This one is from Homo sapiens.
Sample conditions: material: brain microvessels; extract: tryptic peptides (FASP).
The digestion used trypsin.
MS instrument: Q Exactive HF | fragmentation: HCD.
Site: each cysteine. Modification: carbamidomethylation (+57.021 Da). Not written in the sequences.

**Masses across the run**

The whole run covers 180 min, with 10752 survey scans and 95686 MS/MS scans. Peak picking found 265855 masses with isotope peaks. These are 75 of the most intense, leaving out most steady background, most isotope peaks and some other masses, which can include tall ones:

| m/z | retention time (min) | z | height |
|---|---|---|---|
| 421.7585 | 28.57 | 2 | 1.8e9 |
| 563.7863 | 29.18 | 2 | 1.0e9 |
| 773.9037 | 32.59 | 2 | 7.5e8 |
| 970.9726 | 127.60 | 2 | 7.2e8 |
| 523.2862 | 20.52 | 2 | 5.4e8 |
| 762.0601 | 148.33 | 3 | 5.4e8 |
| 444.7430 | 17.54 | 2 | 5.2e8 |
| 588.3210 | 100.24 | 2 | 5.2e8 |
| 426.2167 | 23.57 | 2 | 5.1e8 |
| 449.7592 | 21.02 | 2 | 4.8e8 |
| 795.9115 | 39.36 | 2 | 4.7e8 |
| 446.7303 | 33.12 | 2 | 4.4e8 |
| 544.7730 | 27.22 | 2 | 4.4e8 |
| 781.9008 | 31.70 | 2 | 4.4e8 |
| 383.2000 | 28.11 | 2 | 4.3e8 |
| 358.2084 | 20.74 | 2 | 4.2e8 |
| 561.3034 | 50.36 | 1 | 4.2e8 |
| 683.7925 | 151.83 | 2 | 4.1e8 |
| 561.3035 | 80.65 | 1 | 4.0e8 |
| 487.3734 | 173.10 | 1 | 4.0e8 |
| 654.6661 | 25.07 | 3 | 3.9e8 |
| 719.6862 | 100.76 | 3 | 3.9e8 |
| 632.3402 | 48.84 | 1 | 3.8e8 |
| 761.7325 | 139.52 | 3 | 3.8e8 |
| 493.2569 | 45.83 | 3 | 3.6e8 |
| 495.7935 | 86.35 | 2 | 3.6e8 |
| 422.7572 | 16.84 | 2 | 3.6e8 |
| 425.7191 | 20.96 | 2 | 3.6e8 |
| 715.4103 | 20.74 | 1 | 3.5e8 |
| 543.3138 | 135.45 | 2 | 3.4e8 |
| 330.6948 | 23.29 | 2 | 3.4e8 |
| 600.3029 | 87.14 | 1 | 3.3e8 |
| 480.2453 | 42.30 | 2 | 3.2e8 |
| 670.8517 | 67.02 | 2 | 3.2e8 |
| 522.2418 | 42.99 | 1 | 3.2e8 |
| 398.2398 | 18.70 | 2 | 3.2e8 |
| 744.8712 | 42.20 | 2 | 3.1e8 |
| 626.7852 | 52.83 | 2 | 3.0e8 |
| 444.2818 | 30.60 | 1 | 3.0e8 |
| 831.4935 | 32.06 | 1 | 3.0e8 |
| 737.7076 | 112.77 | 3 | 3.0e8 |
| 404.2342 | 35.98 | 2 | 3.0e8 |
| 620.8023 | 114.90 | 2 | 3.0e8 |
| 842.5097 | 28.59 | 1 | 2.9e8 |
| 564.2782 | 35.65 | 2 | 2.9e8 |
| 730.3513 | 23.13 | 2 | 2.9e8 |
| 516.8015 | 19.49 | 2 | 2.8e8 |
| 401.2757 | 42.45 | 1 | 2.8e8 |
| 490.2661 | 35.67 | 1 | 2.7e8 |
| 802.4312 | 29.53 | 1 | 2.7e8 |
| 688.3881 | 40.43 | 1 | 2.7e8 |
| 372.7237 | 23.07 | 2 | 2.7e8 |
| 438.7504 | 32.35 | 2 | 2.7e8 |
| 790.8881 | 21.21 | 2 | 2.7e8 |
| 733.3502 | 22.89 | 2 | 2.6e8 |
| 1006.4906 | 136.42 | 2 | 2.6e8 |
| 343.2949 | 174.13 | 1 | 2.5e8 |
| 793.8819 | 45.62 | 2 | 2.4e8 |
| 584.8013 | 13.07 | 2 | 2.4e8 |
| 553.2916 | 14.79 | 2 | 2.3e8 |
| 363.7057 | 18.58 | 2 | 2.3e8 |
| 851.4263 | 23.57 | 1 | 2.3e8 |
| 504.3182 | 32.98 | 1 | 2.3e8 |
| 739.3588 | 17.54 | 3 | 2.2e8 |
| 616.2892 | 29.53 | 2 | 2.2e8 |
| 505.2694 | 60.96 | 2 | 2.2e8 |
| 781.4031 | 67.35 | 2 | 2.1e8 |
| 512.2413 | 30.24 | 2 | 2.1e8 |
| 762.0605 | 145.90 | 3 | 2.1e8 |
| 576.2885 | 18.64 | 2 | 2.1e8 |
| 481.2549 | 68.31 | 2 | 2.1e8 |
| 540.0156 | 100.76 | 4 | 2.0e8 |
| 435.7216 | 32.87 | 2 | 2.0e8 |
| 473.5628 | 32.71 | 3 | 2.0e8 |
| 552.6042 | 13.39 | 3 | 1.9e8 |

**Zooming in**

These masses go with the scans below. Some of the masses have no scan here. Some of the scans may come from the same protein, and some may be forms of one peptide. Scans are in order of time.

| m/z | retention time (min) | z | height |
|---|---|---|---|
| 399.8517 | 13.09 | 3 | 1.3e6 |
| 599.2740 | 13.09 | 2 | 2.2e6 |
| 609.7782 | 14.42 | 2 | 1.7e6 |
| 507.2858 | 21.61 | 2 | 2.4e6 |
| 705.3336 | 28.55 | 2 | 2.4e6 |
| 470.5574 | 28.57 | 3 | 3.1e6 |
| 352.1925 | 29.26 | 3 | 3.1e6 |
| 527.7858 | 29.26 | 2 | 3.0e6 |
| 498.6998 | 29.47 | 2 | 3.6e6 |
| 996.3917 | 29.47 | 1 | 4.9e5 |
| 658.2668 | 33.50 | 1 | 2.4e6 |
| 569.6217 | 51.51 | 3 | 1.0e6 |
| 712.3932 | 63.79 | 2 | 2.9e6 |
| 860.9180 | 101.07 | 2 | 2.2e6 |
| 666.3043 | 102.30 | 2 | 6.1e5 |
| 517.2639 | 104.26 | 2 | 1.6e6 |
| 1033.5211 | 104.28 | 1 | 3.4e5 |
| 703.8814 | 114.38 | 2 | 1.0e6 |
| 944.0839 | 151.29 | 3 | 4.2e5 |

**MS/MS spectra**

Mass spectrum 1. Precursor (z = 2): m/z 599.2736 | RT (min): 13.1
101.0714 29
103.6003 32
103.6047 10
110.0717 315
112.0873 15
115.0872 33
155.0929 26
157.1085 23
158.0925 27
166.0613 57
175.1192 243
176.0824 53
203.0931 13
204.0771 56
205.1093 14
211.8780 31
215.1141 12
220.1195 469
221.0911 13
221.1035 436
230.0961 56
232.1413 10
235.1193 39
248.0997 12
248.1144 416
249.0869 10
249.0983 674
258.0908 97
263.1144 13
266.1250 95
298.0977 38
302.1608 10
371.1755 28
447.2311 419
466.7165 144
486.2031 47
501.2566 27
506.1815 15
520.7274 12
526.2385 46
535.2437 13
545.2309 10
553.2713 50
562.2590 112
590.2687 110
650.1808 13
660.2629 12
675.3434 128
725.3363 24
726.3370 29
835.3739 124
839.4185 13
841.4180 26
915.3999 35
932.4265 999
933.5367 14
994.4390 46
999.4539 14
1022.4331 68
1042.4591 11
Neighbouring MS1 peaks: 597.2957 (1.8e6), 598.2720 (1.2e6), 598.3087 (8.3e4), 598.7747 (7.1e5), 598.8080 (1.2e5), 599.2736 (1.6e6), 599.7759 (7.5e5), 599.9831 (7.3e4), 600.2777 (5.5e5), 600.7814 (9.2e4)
Potential peptides:
1. QHPCLDGSAGR (almost certain, 99%)
Protein: Sodium- and chloride-dependent betaine transporter (SLC6A12, P48065)
Ion assignments: 101.07 a1+, 110.07 imm(H), 112.09 imm(R-NH3), 157.11 y1-H2O+, 158.09 y1-NH3+, 175.12 y1+, 215.11 y2-NH3+, 230.10 int(PC-CO), 232.14 y2+, 235.12 int(HP), 248.11 b2-H2O+, 249.10 b2-NH3+, 258.09 int(PC), 266.13 b2+, 371.18 int(PCL), 447.23 y5+, 466.72 y9++, 486.20 int(PCLD), 506.18 b4-NH3+, 526.24 y10-H2O++, 535.24 y10++, 545.23 y6-NH3+, 562.26 y6+, 590.27 precursor-H2O++, 675.34 y7+, 835.37 y8+, 915.40 y9-NH3+, 932.43 y9+

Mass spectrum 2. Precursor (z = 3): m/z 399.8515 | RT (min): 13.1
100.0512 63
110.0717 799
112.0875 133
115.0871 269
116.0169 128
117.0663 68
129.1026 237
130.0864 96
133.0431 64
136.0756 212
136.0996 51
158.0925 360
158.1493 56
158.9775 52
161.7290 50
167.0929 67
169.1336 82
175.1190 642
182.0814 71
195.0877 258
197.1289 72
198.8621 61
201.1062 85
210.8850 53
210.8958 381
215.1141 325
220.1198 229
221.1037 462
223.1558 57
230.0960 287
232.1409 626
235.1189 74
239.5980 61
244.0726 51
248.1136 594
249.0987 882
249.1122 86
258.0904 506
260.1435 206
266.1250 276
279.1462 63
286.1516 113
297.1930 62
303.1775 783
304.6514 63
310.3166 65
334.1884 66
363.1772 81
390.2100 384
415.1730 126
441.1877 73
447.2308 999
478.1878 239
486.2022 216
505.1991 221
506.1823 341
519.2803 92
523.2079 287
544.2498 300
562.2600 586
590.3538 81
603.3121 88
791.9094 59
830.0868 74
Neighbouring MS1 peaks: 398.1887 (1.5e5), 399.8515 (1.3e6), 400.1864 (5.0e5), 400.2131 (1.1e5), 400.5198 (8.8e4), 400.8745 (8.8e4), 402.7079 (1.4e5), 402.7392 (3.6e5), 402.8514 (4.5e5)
Same neutral mass as scan 1, in a different charge state and at about the same time. Recurring here: that scan's b2+, y1+, y2+, y5+ and y6+.
Potential peptides:
1. QHPCLDGSAGR (almost certain, 99%)
Protein: Sodium- and chloride-dependent betaine transporter (SLC6A12, P48065)
Ion assignments: 110.07 imm(H), 112.09 imm(R-NH3), 133.04 imm(C(cam)), 158.09 y1-NH3+, 175.12 y1+, 215.11 y2-NH3+, 230.10 int(PC-CO), 232.14 y2+, 235.12 int(HP), 248.11 b2-H2O+, 249.10 b2-NH3+, 258.09 int(PC), 266.13 b2+, 286.15 y3-NH3+, 303.18 y3+, 363.18 b3+, 390.21 y4+, 447.23 y5+, 486.20 int(PCLD), 505.20 b4-H2O+, 506.18 b4-NH3+, 523.21 b4+, 544.25 y6-H2O+, 562.26 y6+

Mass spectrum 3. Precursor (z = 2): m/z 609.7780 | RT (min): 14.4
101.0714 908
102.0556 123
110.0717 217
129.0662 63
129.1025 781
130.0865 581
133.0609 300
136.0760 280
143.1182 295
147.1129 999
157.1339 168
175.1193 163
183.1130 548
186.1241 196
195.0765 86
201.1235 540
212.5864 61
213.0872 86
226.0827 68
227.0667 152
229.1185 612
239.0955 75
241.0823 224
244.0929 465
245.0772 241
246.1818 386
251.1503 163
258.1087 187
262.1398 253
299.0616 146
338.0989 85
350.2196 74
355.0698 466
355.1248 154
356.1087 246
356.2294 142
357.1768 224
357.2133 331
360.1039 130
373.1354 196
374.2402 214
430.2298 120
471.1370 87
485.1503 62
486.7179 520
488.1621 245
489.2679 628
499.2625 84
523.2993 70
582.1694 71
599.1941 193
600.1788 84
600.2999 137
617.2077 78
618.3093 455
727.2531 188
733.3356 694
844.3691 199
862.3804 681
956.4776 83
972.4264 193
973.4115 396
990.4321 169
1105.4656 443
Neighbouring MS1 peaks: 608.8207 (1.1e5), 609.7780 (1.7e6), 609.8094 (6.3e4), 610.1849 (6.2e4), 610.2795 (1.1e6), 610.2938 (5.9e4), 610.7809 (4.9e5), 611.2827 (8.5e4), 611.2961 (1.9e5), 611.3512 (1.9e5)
Potential peptides:
1. LDQEDEDQVK (almost certain, 99%)
Protein: Sodium- and chloride-dependent betaine transporter (SLC6A12, P48065)
Ion assignments: 101.07 imm(Q), 102.06 imm(E), 129.10 y1-H2O+, 130.09 y1-NH3+, 147.11 y1+, 201.12 a2+, 227.07 int(ED-H2O), 229.12 b2+, 244.09 int(DQ), 245.08 int(ED), 246.18 y2+, 258.11 int(QE), 355.12 int(DQE-H2O), 356.23 y3-H2O+, 357.18 b3+, 357.21 y3-NH3+, 360.10 int(DED), 373.14 int(DQE), 374.24 y3+, 486.72 y8-H2O++, 488.16 int(DQED), 489.27 y4+, 600.30 y5-H2O+, 618.31 y5+, 733.34 y6+, 844.37 y7-H2O+, 862.38 y7+, 972.43 y8-H2O+, 973.41 y8-NH3+, 990.43 y8+, 1105.47 y9+

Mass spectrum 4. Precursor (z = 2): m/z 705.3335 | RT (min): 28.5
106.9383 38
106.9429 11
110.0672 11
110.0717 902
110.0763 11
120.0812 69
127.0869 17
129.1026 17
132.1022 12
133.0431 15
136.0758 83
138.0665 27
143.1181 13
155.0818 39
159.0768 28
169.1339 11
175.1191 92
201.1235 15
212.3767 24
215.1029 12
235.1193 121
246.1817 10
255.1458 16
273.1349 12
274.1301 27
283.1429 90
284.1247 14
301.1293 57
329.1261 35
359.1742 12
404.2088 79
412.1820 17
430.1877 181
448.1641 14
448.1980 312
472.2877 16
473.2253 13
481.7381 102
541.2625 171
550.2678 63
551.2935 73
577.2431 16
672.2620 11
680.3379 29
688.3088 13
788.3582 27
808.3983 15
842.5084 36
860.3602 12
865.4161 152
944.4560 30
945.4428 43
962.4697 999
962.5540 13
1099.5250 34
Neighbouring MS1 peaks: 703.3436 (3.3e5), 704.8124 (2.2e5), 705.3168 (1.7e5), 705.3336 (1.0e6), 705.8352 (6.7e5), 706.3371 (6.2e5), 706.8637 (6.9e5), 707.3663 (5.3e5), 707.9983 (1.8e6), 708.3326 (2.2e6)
Potential peptides:
1. FYHPGQEYNVR (almost certain, 99%)
Protein: Casein kinase II subunit alpha (CSNK2A1, P68400) (or a close relative)
Ion assignments: 110.07 imm(H), 120.08 imm(F), 127.09 int(PG-CO), 136.08 imm(Y), 155.08 int(PG), 175.12 y1+, 235.12 int(HP), 273.13 int(YH-CO), 283.14 a2+, 301.13 int(YH), 412.18 int(PGQE), 430.19 b7++, 448.20 b3+, 473.23 y8-NH3++, 481.74 y8++, 541.26 y9-H2O++, 550.27 y9++, 551.29 y4+, 680.34 y5+, 808.40 y6+, 865.42 y7+, 944.46 y8-H2O+, 945.44 y8-NH3+, 962.47 y8+, 1099.53 y9+

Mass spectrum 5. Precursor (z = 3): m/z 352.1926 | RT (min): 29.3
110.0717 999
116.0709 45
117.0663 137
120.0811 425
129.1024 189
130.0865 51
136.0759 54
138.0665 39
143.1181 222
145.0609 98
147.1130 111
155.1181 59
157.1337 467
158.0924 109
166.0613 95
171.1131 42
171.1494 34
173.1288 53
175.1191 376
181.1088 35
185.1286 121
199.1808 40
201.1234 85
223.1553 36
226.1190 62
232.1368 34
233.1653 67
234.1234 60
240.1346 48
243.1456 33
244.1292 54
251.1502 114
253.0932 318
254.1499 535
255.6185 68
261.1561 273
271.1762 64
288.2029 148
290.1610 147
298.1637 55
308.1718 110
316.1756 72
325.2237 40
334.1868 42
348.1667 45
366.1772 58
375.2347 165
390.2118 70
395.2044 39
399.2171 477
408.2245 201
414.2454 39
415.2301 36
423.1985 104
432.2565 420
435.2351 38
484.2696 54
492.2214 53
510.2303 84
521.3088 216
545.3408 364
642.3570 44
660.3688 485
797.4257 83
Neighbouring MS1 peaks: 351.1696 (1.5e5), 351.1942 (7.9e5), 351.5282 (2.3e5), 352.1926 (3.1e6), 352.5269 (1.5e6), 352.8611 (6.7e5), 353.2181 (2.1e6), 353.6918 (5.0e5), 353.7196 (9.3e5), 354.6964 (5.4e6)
Potential peptides:
1. SGIHDLGSLR (almost certain, 99%)
Protein: Sodium- and chloride-dependent betaine transporter (SLC6A12, P48065)
Ion assignments: 110.07 imm(H), 117.07 a2+, 143.12 int(GI-CO), 145.06 b2+, 158.09 y1-NH3+, 171.11 int(GI), 173.13 int(SL-CO), 175.12 y1+, 201.12 int(SL), 223.16 int(IH-CO), 240.13 b3-H2O+, 251.15 int(IH), 253.09 int(HD), 255.62 b5++, 271.18 y2-NH3+, 288.20 y2+, 308.17 int(GIH), 366.18 int(IHD), 375.23 y3+, 390.21 y7-H2O++, 395.20 b4+, 399.22 y7++, 414.25 y4-H2O+, 415.23 y4-NH3+, 423.20 int(GIHD), 432.26 y4+, 484.27 y9++, 492.22 b5-H2O+, 510.23 b5+, 545.34 y5+, 642.36 y6-H2O+, 660.37 y6+, 797.43 y7+

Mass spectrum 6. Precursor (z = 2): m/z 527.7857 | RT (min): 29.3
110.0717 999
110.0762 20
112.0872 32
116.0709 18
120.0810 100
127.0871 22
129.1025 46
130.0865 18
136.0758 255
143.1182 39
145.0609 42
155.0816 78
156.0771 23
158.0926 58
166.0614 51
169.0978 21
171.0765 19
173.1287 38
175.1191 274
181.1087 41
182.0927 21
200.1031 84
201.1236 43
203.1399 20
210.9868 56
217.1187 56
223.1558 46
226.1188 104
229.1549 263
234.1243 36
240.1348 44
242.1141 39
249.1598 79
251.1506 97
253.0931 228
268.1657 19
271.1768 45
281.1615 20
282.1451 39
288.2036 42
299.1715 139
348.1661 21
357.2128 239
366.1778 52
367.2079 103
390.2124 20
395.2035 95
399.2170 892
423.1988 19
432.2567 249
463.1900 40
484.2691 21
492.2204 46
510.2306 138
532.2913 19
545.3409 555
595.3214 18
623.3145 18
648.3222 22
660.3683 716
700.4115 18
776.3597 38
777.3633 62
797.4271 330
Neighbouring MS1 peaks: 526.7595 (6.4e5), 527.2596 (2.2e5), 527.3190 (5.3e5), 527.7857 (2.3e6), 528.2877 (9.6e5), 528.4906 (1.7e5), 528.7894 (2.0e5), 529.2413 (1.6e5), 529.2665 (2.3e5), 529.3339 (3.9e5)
The same neutral mass as scan 5, in a different charge state and at about the same time. Recurring here: scan 5's y1+, y2+, y4+, y5+, y6+, y7+, y7++ and y9++.
Potential peptides:
1. SGIHDLGSLR (almost certain, 99%)
Protein: Sodium- and chloride-dependent betaine transporter (SLC6A12, P48065)
Ion assignments: 110.07 imm(H), 112.09 imm(R-NH3), 145.06 b2+, 158.09 y1-NH3+, 173.13 int(SL-CO), 175.12 y1+, 201.12 int(SL), 223.16 int(IH-CO), 240.13 b3-H2O+, 251.15 int(IH), 253.09 int(HD), 271.18 y2-NH3+, 288.20 y2+, 366.18 int(IHD), 367.21 a4+, 390.21 y7-H2O++, 395.20 b4+, 399.22 y7++, 423.20 int(GIHD), 432.26 y4+, 484.27 y9++, 492.22 b5-H2O+, 510.23 b5+, 545.34 y5+, 595.32 a6+, 623.31 b6+, 660.37 y6+, 797.43 y7+

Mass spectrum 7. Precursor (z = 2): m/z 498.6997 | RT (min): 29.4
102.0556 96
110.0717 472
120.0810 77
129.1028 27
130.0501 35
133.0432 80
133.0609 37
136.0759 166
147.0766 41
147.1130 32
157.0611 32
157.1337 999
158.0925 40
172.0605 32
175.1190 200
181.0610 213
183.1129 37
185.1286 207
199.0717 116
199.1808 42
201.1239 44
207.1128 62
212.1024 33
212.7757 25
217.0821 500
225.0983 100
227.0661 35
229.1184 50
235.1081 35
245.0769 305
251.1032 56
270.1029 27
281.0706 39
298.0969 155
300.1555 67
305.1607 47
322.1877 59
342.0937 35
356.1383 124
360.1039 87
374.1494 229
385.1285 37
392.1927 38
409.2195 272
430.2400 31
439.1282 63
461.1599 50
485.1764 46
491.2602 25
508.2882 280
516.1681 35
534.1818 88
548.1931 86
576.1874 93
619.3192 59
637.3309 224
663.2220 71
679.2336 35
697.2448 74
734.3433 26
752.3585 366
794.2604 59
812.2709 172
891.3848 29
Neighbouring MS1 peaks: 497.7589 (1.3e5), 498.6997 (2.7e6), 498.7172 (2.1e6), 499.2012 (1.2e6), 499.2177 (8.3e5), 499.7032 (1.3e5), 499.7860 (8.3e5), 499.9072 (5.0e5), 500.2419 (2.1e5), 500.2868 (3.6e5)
Potential peptides:
1. ALDYCHSM (highly likely, 95%)
Protein: Casein kinase II subunit alpha (CSNK2A1, P68400) (or a close relative)
Ion assignments: 110.07 imm(H), 133.04 imm(C(cam)), 136.08 imm(Y), 157.13 a2+, 185.13 b2+, 300.16 b3+, 356.14 y3-H2O+, 374.15 y3+, 385.13 int(CHS), 439.13 int(DYC), 461.16 int(YCH), 516.17 y4-H2O+, 534.18 y4+, 548.19 int(YCHS), 576.19 int(DYCH), 679.23 y5-H2O+, 697.24 y5+, 794.26 y6-H2O+, 812.27 y6+

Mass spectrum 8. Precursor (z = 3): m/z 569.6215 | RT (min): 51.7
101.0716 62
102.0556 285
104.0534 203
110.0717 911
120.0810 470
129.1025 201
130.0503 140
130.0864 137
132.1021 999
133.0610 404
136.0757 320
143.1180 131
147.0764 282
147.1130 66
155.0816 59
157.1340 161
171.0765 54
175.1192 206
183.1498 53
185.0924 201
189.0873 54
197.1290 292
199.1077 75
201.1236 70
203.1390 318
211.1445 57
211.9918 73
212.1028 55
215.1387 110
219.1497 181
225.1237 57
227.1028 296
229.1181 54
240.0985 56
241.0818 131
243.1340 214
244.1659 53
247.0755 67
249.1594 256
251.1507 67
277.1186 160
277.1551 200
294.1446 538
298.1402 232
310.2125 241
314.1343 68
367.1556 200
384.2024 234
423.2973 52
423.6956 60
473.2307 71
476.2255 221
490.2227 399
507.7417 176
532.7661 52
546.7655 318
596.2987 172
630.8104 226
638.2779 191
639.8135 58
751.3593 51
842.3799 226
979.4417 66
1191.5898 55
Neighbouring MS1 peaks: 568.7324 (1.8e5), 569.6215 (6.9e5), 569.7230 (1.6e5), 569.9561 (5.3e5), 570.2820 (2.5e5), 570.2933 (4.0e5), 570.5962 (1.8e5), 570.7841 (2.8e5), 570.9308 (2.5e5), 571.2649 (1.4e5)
Potential peptides:
1. FVHSENQHLVSPEAL (almost certain, 99%)
Protein: Casein kinase II subunit alpha (CSNK2A1, P68400) (or a close relative)
Ion assignments: 101.07 imm(Q), 102.06 imm(E), 110.07 imm(H), 120.08 imm(F), 132.10 y1+, 203.14 y2+, 219.15 a2+, 298.14 int(PEA), 314.13 int(SPE), 384.20 b3+, 490.22 b8++, 546.77 b9++, 596.30 b10++, 630.81 b11-H2O++, 639.81 b11++, 842.38 b7+, 979.44 b8+, 1191.59 b10+

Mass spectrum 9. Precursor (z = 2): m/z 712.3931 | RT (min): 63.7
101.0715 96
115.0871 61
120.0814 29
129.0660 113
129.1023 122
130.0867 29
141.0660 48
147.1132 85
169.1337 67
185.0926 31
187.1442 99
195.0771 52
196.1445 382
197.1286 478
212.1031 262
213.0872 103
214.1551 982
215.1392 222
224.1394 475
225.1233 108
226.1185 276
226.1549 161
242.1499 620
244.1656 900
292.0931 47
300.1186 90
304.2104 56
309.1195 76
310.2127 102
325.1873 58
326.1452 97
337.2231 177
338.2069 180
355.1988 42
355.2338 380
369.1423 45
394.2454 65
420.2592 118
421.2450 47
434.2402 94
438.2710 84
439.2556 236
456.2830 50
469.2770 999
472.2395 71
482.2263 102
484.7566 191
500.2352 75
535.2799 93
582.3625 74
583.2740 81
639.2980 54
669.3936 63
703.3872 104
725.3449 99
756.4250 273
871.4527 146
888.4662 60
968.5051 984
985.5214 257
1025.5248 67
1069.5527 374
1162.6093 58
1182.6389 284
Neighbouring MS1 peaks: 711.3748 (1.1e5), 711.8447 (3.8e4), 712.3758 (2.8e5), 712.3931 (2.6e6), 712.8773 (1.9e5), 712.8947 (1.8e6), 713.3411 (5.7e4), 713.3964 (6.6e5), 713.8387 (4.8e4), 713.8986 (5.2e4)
Potential peptides:
1. QLITPDSSLPQPK (almost certain, 99%)
Protein: Sodium- and chloride-dependent betaine transporter (SLC6A12, P48065)
Ion assignments: 101.07 a1+, 129.10 y1-H2O+, 130.09 y1-NH3+, 147.11 y1+, 185.09 int(PD-CO), 187.14 int(IT-CO), 197.13 int(IT-H2O), 213.09 int(PD), 214.16 a2+, 215.14 int(IT), 224.14 b2-H2O+, 225.12 b2-NH3+, 226.12 int(PQ), 226.15 y2-H2O+, 242.15 b2+, 244.17 y2+, 300.12 int(PDS), 337.22 b3-H2O+, 338.21 b3-NH3+, 355.20 y3-NH3+, 355.23 b3+, 438.27 b4-H2O+, 439.26 b4-NH3+, 456.28 b4+, 469.28 y4+, 484.76 y9++, 500.24 int(PDSSL), 535.28 y10++, 582.36 y5+, 669.39 y6+, 703.39 precursor-H2O++, 756.43 y7+, 871.45 y8+, 968.51 y9+, 1069.55 y10+, 1162.61 b11-H2O+, 1182.64 y11+

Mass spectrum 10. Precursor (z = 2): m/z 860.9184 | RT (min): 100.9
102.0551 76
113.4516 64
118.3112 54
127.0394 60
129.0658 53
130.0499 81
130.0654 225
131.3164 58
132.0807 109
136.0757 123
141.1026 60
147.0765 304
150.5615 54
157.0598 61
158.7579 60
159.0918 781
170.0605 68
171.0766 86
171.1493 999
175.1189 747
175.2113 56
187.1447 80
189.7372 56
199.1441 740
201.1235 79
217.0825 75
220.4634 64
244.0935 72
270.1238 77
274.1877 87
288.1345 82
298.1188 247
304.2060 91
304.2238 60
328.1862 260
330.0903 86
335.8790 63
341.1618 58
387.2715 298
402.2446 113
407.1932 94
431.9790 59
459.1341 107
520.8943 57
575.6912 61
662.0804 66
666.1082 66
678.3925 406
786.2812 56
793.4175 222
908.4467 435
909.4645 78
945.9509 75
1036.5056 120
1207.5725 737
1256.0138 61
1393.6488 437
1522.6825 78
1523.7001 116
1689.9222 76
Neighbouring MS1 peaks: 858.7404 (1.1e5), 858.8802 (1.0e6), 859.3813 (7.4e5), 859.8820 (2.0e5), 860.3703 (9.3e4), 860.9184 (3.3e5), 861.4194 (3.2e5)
Potential peptides:
1. VVEWGNQDDYQLVR (almost certain, 99%)
Protein: Casein kinase II subunit alpha (CSNK2A1, P68400) (or a close relative)
Ion assignments: 102.06 imm(E), 136.08 imm(Y), 159.09 imm(W), 171.15 a2+, 175.12 y1+, 199.14 b2+, 244.09 int(QD), 274.19 y2+, 328.19 b3+, 387.27 y3+, 678.39 y5+, 793.42 y6+, 908.45 y7+, 1036.51 y8+, 1207.57 y10+, 1393.65 y11+, 1522.68 y12+

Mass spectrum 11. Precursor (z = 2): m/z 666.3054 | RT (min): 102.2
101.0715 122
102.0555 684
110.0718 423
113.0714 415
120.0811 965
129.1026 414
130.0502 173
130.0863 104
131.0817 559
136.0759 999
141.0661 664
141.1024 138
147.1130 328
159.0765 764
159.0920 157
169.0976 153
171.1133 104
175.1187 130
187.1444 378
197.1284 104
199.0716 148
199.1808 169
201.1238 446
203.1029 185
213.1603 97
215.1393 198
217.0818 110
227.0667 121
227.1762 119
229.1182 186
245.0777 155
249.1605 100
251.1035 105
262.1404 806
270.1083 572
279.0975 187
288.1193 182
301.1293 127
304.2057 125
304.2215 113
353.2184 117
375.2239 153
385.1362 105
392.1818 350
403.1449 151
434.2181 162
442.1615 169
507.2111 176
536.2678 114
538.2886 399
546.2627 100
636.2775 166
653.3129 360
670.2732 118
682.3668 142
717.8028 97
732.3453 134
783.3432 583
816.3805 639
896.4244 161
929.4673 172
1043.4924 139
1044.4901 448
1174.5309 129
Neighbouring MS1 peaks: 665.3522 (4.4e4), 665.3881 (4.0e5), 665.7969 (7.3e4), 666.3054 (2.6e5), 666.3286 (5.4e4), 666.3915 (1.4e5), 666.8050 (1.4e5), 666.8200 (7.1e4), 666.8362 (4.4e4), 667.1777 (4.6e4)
Potential peptides:
1. GTEDLYDYIDK (almost certain, 99%)
Protein: Casein kinase II subunit alpha (CSNK2A1, P68400)
Ion assignments: 102.06 imm(E), 129.10 y1-H2O+, 130.09 y1-NH3+, 131.08 a2+, 136.08 imm(Y), 141.07 b2-H2O+, 147.11 y1+, 159.08 b2+, 201.12 int(DL-CO), 217.08 int(ED-CO), 227.07 int(ED-H2O), 229.12 int(DL), 245.08 int(ED), 251.10 int(YD-CO), 262.14 y2+, 270.11 b3-H2O+, 279.10 int(YD), 288.12 b3+, 375.22 y3+, 385.14 b4-H2O+, 392.18 int(DLY), 403.14 b4+, 442.16 int(YDY), 507.21 int(DLYD), 538.29 y4+, 653.31 y5+, 816.38 y6+, 929.47 y7+, 1044.49 y8+

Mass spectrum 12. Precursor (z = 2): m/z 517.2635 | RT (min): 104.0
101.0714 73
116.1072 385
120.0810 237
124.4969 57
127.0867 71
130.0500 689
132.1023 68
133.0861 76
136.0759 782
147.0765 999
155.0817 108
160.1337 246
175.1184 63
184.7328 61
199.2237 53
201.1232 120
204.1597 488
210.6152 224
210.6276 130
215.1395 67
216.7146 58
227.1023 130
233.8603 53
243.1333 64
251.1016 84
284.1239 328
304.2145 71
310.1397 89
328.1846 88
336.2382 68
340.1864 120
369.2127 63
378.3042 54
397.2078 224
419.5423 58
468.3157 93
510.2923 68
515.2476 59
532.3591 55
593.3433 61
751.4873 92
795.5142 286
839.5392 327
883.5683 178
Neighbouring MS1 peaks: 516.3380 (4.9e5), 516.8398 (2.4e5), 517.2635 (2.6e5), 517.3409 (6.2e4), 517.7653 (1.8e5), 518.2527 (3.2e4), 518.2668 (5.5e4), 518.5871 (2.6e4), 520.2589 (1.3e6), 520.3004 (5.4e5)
Potential peptides:
1. GPELLVDYQ (almost certain, 99%)
Protein: Casein kinase II subunit alpha (CSNK2A1, P68400) (or a close relative)
Ion assignments: 101.07 imm(Q), 127.09 a2+, 130.05 y1-NH3+, 136.08 imm(Y), 147.08 y1+, 155.08 b2+, 215.14 int(EL-CO), 227.10 int(PE), 243.13 int(EL), 284.12 b3+, 310.14 y2+, 328.18 int(LVD), 340.19 int(PEL), 369.21 a4+, 397.21 b4+, 510.29 b5+

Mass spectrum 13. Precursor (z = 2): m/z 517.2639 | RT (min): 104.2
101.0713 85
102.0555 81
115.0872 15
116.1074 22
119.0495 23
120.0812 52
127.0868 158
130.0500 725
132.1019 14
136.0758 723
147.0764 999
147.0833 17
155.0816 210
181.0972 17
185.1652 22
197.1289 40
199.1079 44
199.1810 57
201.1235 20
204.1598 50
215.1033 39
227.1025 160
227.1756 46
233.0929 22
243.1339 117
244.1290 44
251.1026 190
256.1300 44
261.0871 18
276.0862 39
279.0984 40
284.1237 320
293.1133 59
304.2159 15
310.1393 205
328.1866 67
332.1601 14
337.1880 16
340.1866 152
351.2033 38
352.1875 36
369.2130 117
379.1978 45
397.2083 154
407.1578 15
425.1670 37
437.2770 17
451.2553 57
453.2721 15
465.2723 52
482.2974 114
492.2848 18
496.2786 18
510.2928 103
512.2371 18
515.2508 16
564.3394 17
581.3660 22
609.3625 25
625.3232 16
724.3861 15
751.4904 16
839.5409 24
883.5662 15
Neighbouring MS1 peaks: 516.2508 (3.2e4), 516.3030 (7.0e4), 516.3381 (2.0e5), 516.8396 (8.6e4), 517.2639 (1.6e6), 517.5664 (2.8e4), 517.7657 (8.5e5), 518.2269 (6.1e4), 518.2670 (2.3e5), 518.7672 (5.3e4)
Same precursor as scan 12 and at about the same time. The peaks in common include scan 12's b2+, b3+, b4+, b5+, y1+ and y2+.
Potential peptides:
1. GPELLVDYQ (almost certain, 99%)
Protein: Casein kinase II subunit alpha (CSNK2A1, P68400) (or a close relative)
Ion assignments: 101.07 imm(Q), 102.06 imm(E), 127.09 a2+, 130.05 y1-NH3+, 136.08 imm(Y), 147.08 y1+, 155.08 b2+, 199.11 int(PE-CO), 199.18 int(LL-CO), 215.10 int(VD), 227.10 int(PE), 227.18 int(LL), 243.13 int(EL), 251.10 int(DY-CO), 256.13 a3+, 279.10 int(DY), 284.12 b3+, 293.11 y2-NH3+, 310.14 y2+, 328.19 int(LVD), 340.19 int(PEL), 369.21 a4+, 379.20 b4-H2O+, 397.21 b4+, 407.16 y3-H2O+, 425.17 y3+, 453.27 int(PELL), 482.30 a5+, 492.28 b5-H2O+, 510.29 b5+, 581.37 a6+, 609.36 b6+, 724.39 b7+

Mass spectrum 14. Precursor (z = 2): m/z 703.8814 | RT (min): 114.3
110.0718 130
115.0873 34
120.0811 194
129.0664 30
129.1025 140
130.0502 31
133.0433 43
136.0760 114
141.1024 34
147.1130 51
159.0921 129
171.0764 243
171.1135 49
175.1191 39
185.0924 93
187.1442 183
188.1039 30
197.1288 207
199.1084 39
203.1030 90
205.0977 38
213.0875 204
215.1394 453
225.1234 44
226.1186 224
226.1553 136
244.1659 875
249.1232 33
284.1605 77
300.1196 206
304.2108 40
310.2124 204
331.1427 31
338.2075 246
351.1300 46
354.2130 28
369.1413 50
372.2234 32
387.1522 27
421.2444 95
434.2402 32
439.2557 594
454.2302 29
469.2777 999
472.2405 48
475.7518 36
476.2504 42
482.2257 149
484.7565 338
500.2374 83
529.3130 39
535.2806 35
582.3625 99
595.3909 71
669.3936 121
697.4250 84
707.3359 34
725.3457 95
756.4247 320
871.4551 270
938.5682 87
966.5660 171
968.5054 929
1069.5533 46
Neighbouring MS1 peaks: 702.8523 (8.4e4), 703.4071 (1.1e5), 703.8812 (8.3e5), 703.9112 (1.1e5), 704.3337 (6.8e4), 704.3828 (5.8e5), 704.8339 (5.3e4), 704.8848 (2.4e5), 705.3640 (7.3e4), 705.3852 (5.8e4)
Relative to scan 9, this peptide measures about 17.02 Da lighter. Shared peaks include that scan's y5+, y6+, y7+, y8+, y9+, y9++, y10+ and y10++. Moved by the same mass: that scan's b2+ to 225.12, b3+ to 338.21, b4+ to 439.26.
Potential peptides:
1. [Gln->pyro-Glu]-QLITPDSSLPQPK (almost certain, 99%)
Protein: Sodium- and chloride-dependent betaine transporter (SLC6A12, P48065)
Ion assignments: 129.10 y1-H2O+, 147.11 y1+, 171.11 int(TP-CO), 185.09 int(PD-CO), 187.14 int(IT-CO), 197.13 a2+, 199.11 int(TP), 213.09 int(PD), 215.14 int(IT), 225.12 b2+, 226.12 int(PQ), 226.16 y2-H2O+, 244.17 y2+, 300.12 int(PDS), 310.21 a3+, 338.21 b3+, 354.21 y3-H2O+, 372.22 y3+, 387.15 int(PDSS), 421.24 b4-H2O+, 439.26 b4+, 469.28 y4+, 475.75 y9-H2O++, 476.25 y9-H2O++ isotope, 484.76 y9++, 500.24 int(PDSSL), 535.28 y10++, 582.36 y5+, 669.39 y6+, 756.42 y7+, 871.46 y8+, 968.51 y9+, 1069.55 y10+

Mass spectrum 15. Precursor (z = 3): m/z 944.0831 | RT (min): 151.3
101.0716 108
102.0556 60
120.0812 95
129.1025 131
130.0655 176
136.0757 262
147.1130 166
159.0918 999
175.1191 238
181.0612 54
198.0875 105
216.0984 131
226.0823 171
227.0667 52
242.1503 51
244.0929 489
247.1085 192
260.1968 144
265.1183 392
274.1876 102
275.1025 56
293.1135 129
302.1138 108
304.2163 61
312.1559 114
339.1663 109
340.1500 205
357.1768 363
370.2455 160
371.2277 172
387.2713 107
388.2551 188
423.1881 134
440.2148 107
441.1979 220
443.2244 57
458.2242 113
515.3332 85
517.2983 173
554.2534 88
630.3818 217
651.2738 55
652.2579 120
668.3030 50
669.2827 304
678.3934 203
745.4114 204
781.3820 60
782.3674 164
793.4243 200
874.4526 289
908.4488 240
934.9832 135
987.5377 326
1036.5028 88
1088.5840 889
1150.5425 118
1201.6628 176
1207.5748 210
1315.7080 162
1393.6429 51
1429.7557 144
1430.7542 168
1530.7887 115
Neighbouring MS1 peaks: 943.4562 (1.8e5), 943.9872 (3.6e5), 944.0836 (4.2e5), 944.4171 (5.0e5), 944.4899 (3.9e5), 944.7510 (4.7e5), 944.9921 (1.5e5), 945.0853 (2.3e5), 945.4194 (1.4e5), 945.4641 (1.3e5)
Relative to scan 10, this peptide measures about 1109.41 Da heavier. Shared peaks include that scan's y2+, y3+, y5+, y6+, y7+, y8+, y10+ and y11+.
Potential peptides:
1. EYWDYESHVVEWGNQDDYQLVR (almost certain, 99%)
Protein: Casein kinase II subunit alpha (CSNK2A1, P68400) (or a close relative)
Ion assignments: 101.07 imm(Q), 102.06 a1+, 136.08 imm(Y), 159.09 imm(W), 175.12 y1+, 265.12 a2+, 274.19 y2+, 275.10 b2-H2O+, 293.11 b2+, 370.25 y3-NH3+, 387.27 y3+, 515.33 y4+, 678.39 y5+, 793.42 y6+, 908.45 y7+, 1036.50 y8+, 1150.54 y9+, 1207.57 y10+, 1393.64 y11+

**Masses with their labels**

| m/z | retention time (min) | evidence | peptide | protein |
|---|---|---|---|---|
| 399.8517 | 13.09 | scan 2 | QHPCLDGSAGR | SLC6A12 |
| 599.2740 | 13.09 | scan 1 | QHPCLDGSAGR | SLC6A12 |
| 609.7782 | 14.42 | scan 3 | LDQEDEDQVK | SLC6A12 |
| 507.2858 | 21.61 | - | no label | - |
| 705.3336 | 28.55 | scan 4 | FYHPGQEYNVR | CSNK2A1 (or a close relative) |
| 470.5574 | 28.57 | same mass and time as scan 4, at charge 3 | FYHPGQEYNVR | CSNK2A1 (or a close relative) |
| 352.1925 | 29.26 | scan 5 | SGIHDLGSLR | SLC6A12 |
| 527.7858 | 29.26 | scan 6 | SGIHDLGSLR | SLC6A12 |
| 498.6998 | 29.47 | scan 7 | ALDYCHSM | CSNK2A1 (or a close relative) |
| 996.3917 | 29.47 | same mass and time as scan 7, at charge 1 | ALDYCHSM | CSNK2A1 (or a close relative) |
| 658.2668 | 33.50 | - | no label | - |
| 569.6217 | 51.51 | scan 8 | FVHSENQHLVSPEAL | CSNK2A1 (or a close relative) |
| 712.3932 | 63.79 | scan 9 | QLITPDSSLPQPK | SLC6A12 |
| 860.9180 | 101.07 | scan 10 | VVEWGNQDDYQLVR | CSNK2A1 (or a close relative) |
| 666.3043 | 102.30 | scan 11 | GTEDLYDYIDK | CSNK2A1 |
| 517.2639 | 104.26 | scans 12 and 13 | GPELLVDYQ | CSNK2A1 (or a close relative) |
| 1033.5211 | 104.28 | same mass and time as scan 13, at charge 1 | GPELLVDYQ | CSNK2A1 (or a close relative) |
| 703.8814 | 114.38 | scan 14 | [Gln->pyro-Glu]-QLITPDSSLPQPK | SLC6A12 |
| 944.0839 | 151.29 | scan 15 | EYWDYESHVVEWGNQDDYQLVR | CSNK2A1 (or a close relative) |

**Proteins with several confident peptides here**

- Scans 1, 2, 3, 5, 6, 9 and 14: 4 peptides of Sodium- and chloride-dependent betaine transporter (SLC6A12, P48065). These scans cover residues 25-34, 201-210 and 571-594 of its 614 residues.
- Scans 4, 7, 8, 10, 11, 12, 13 and 15: 7 peptides of Casein kinase II subunit alpha (CSNK2A1, P68400). These scans cover residues 22-43, 143-150, 181-191, 199-207, 250-260 and 284-298 of its 391 residues. 6 of the peptides could also come from a close relative.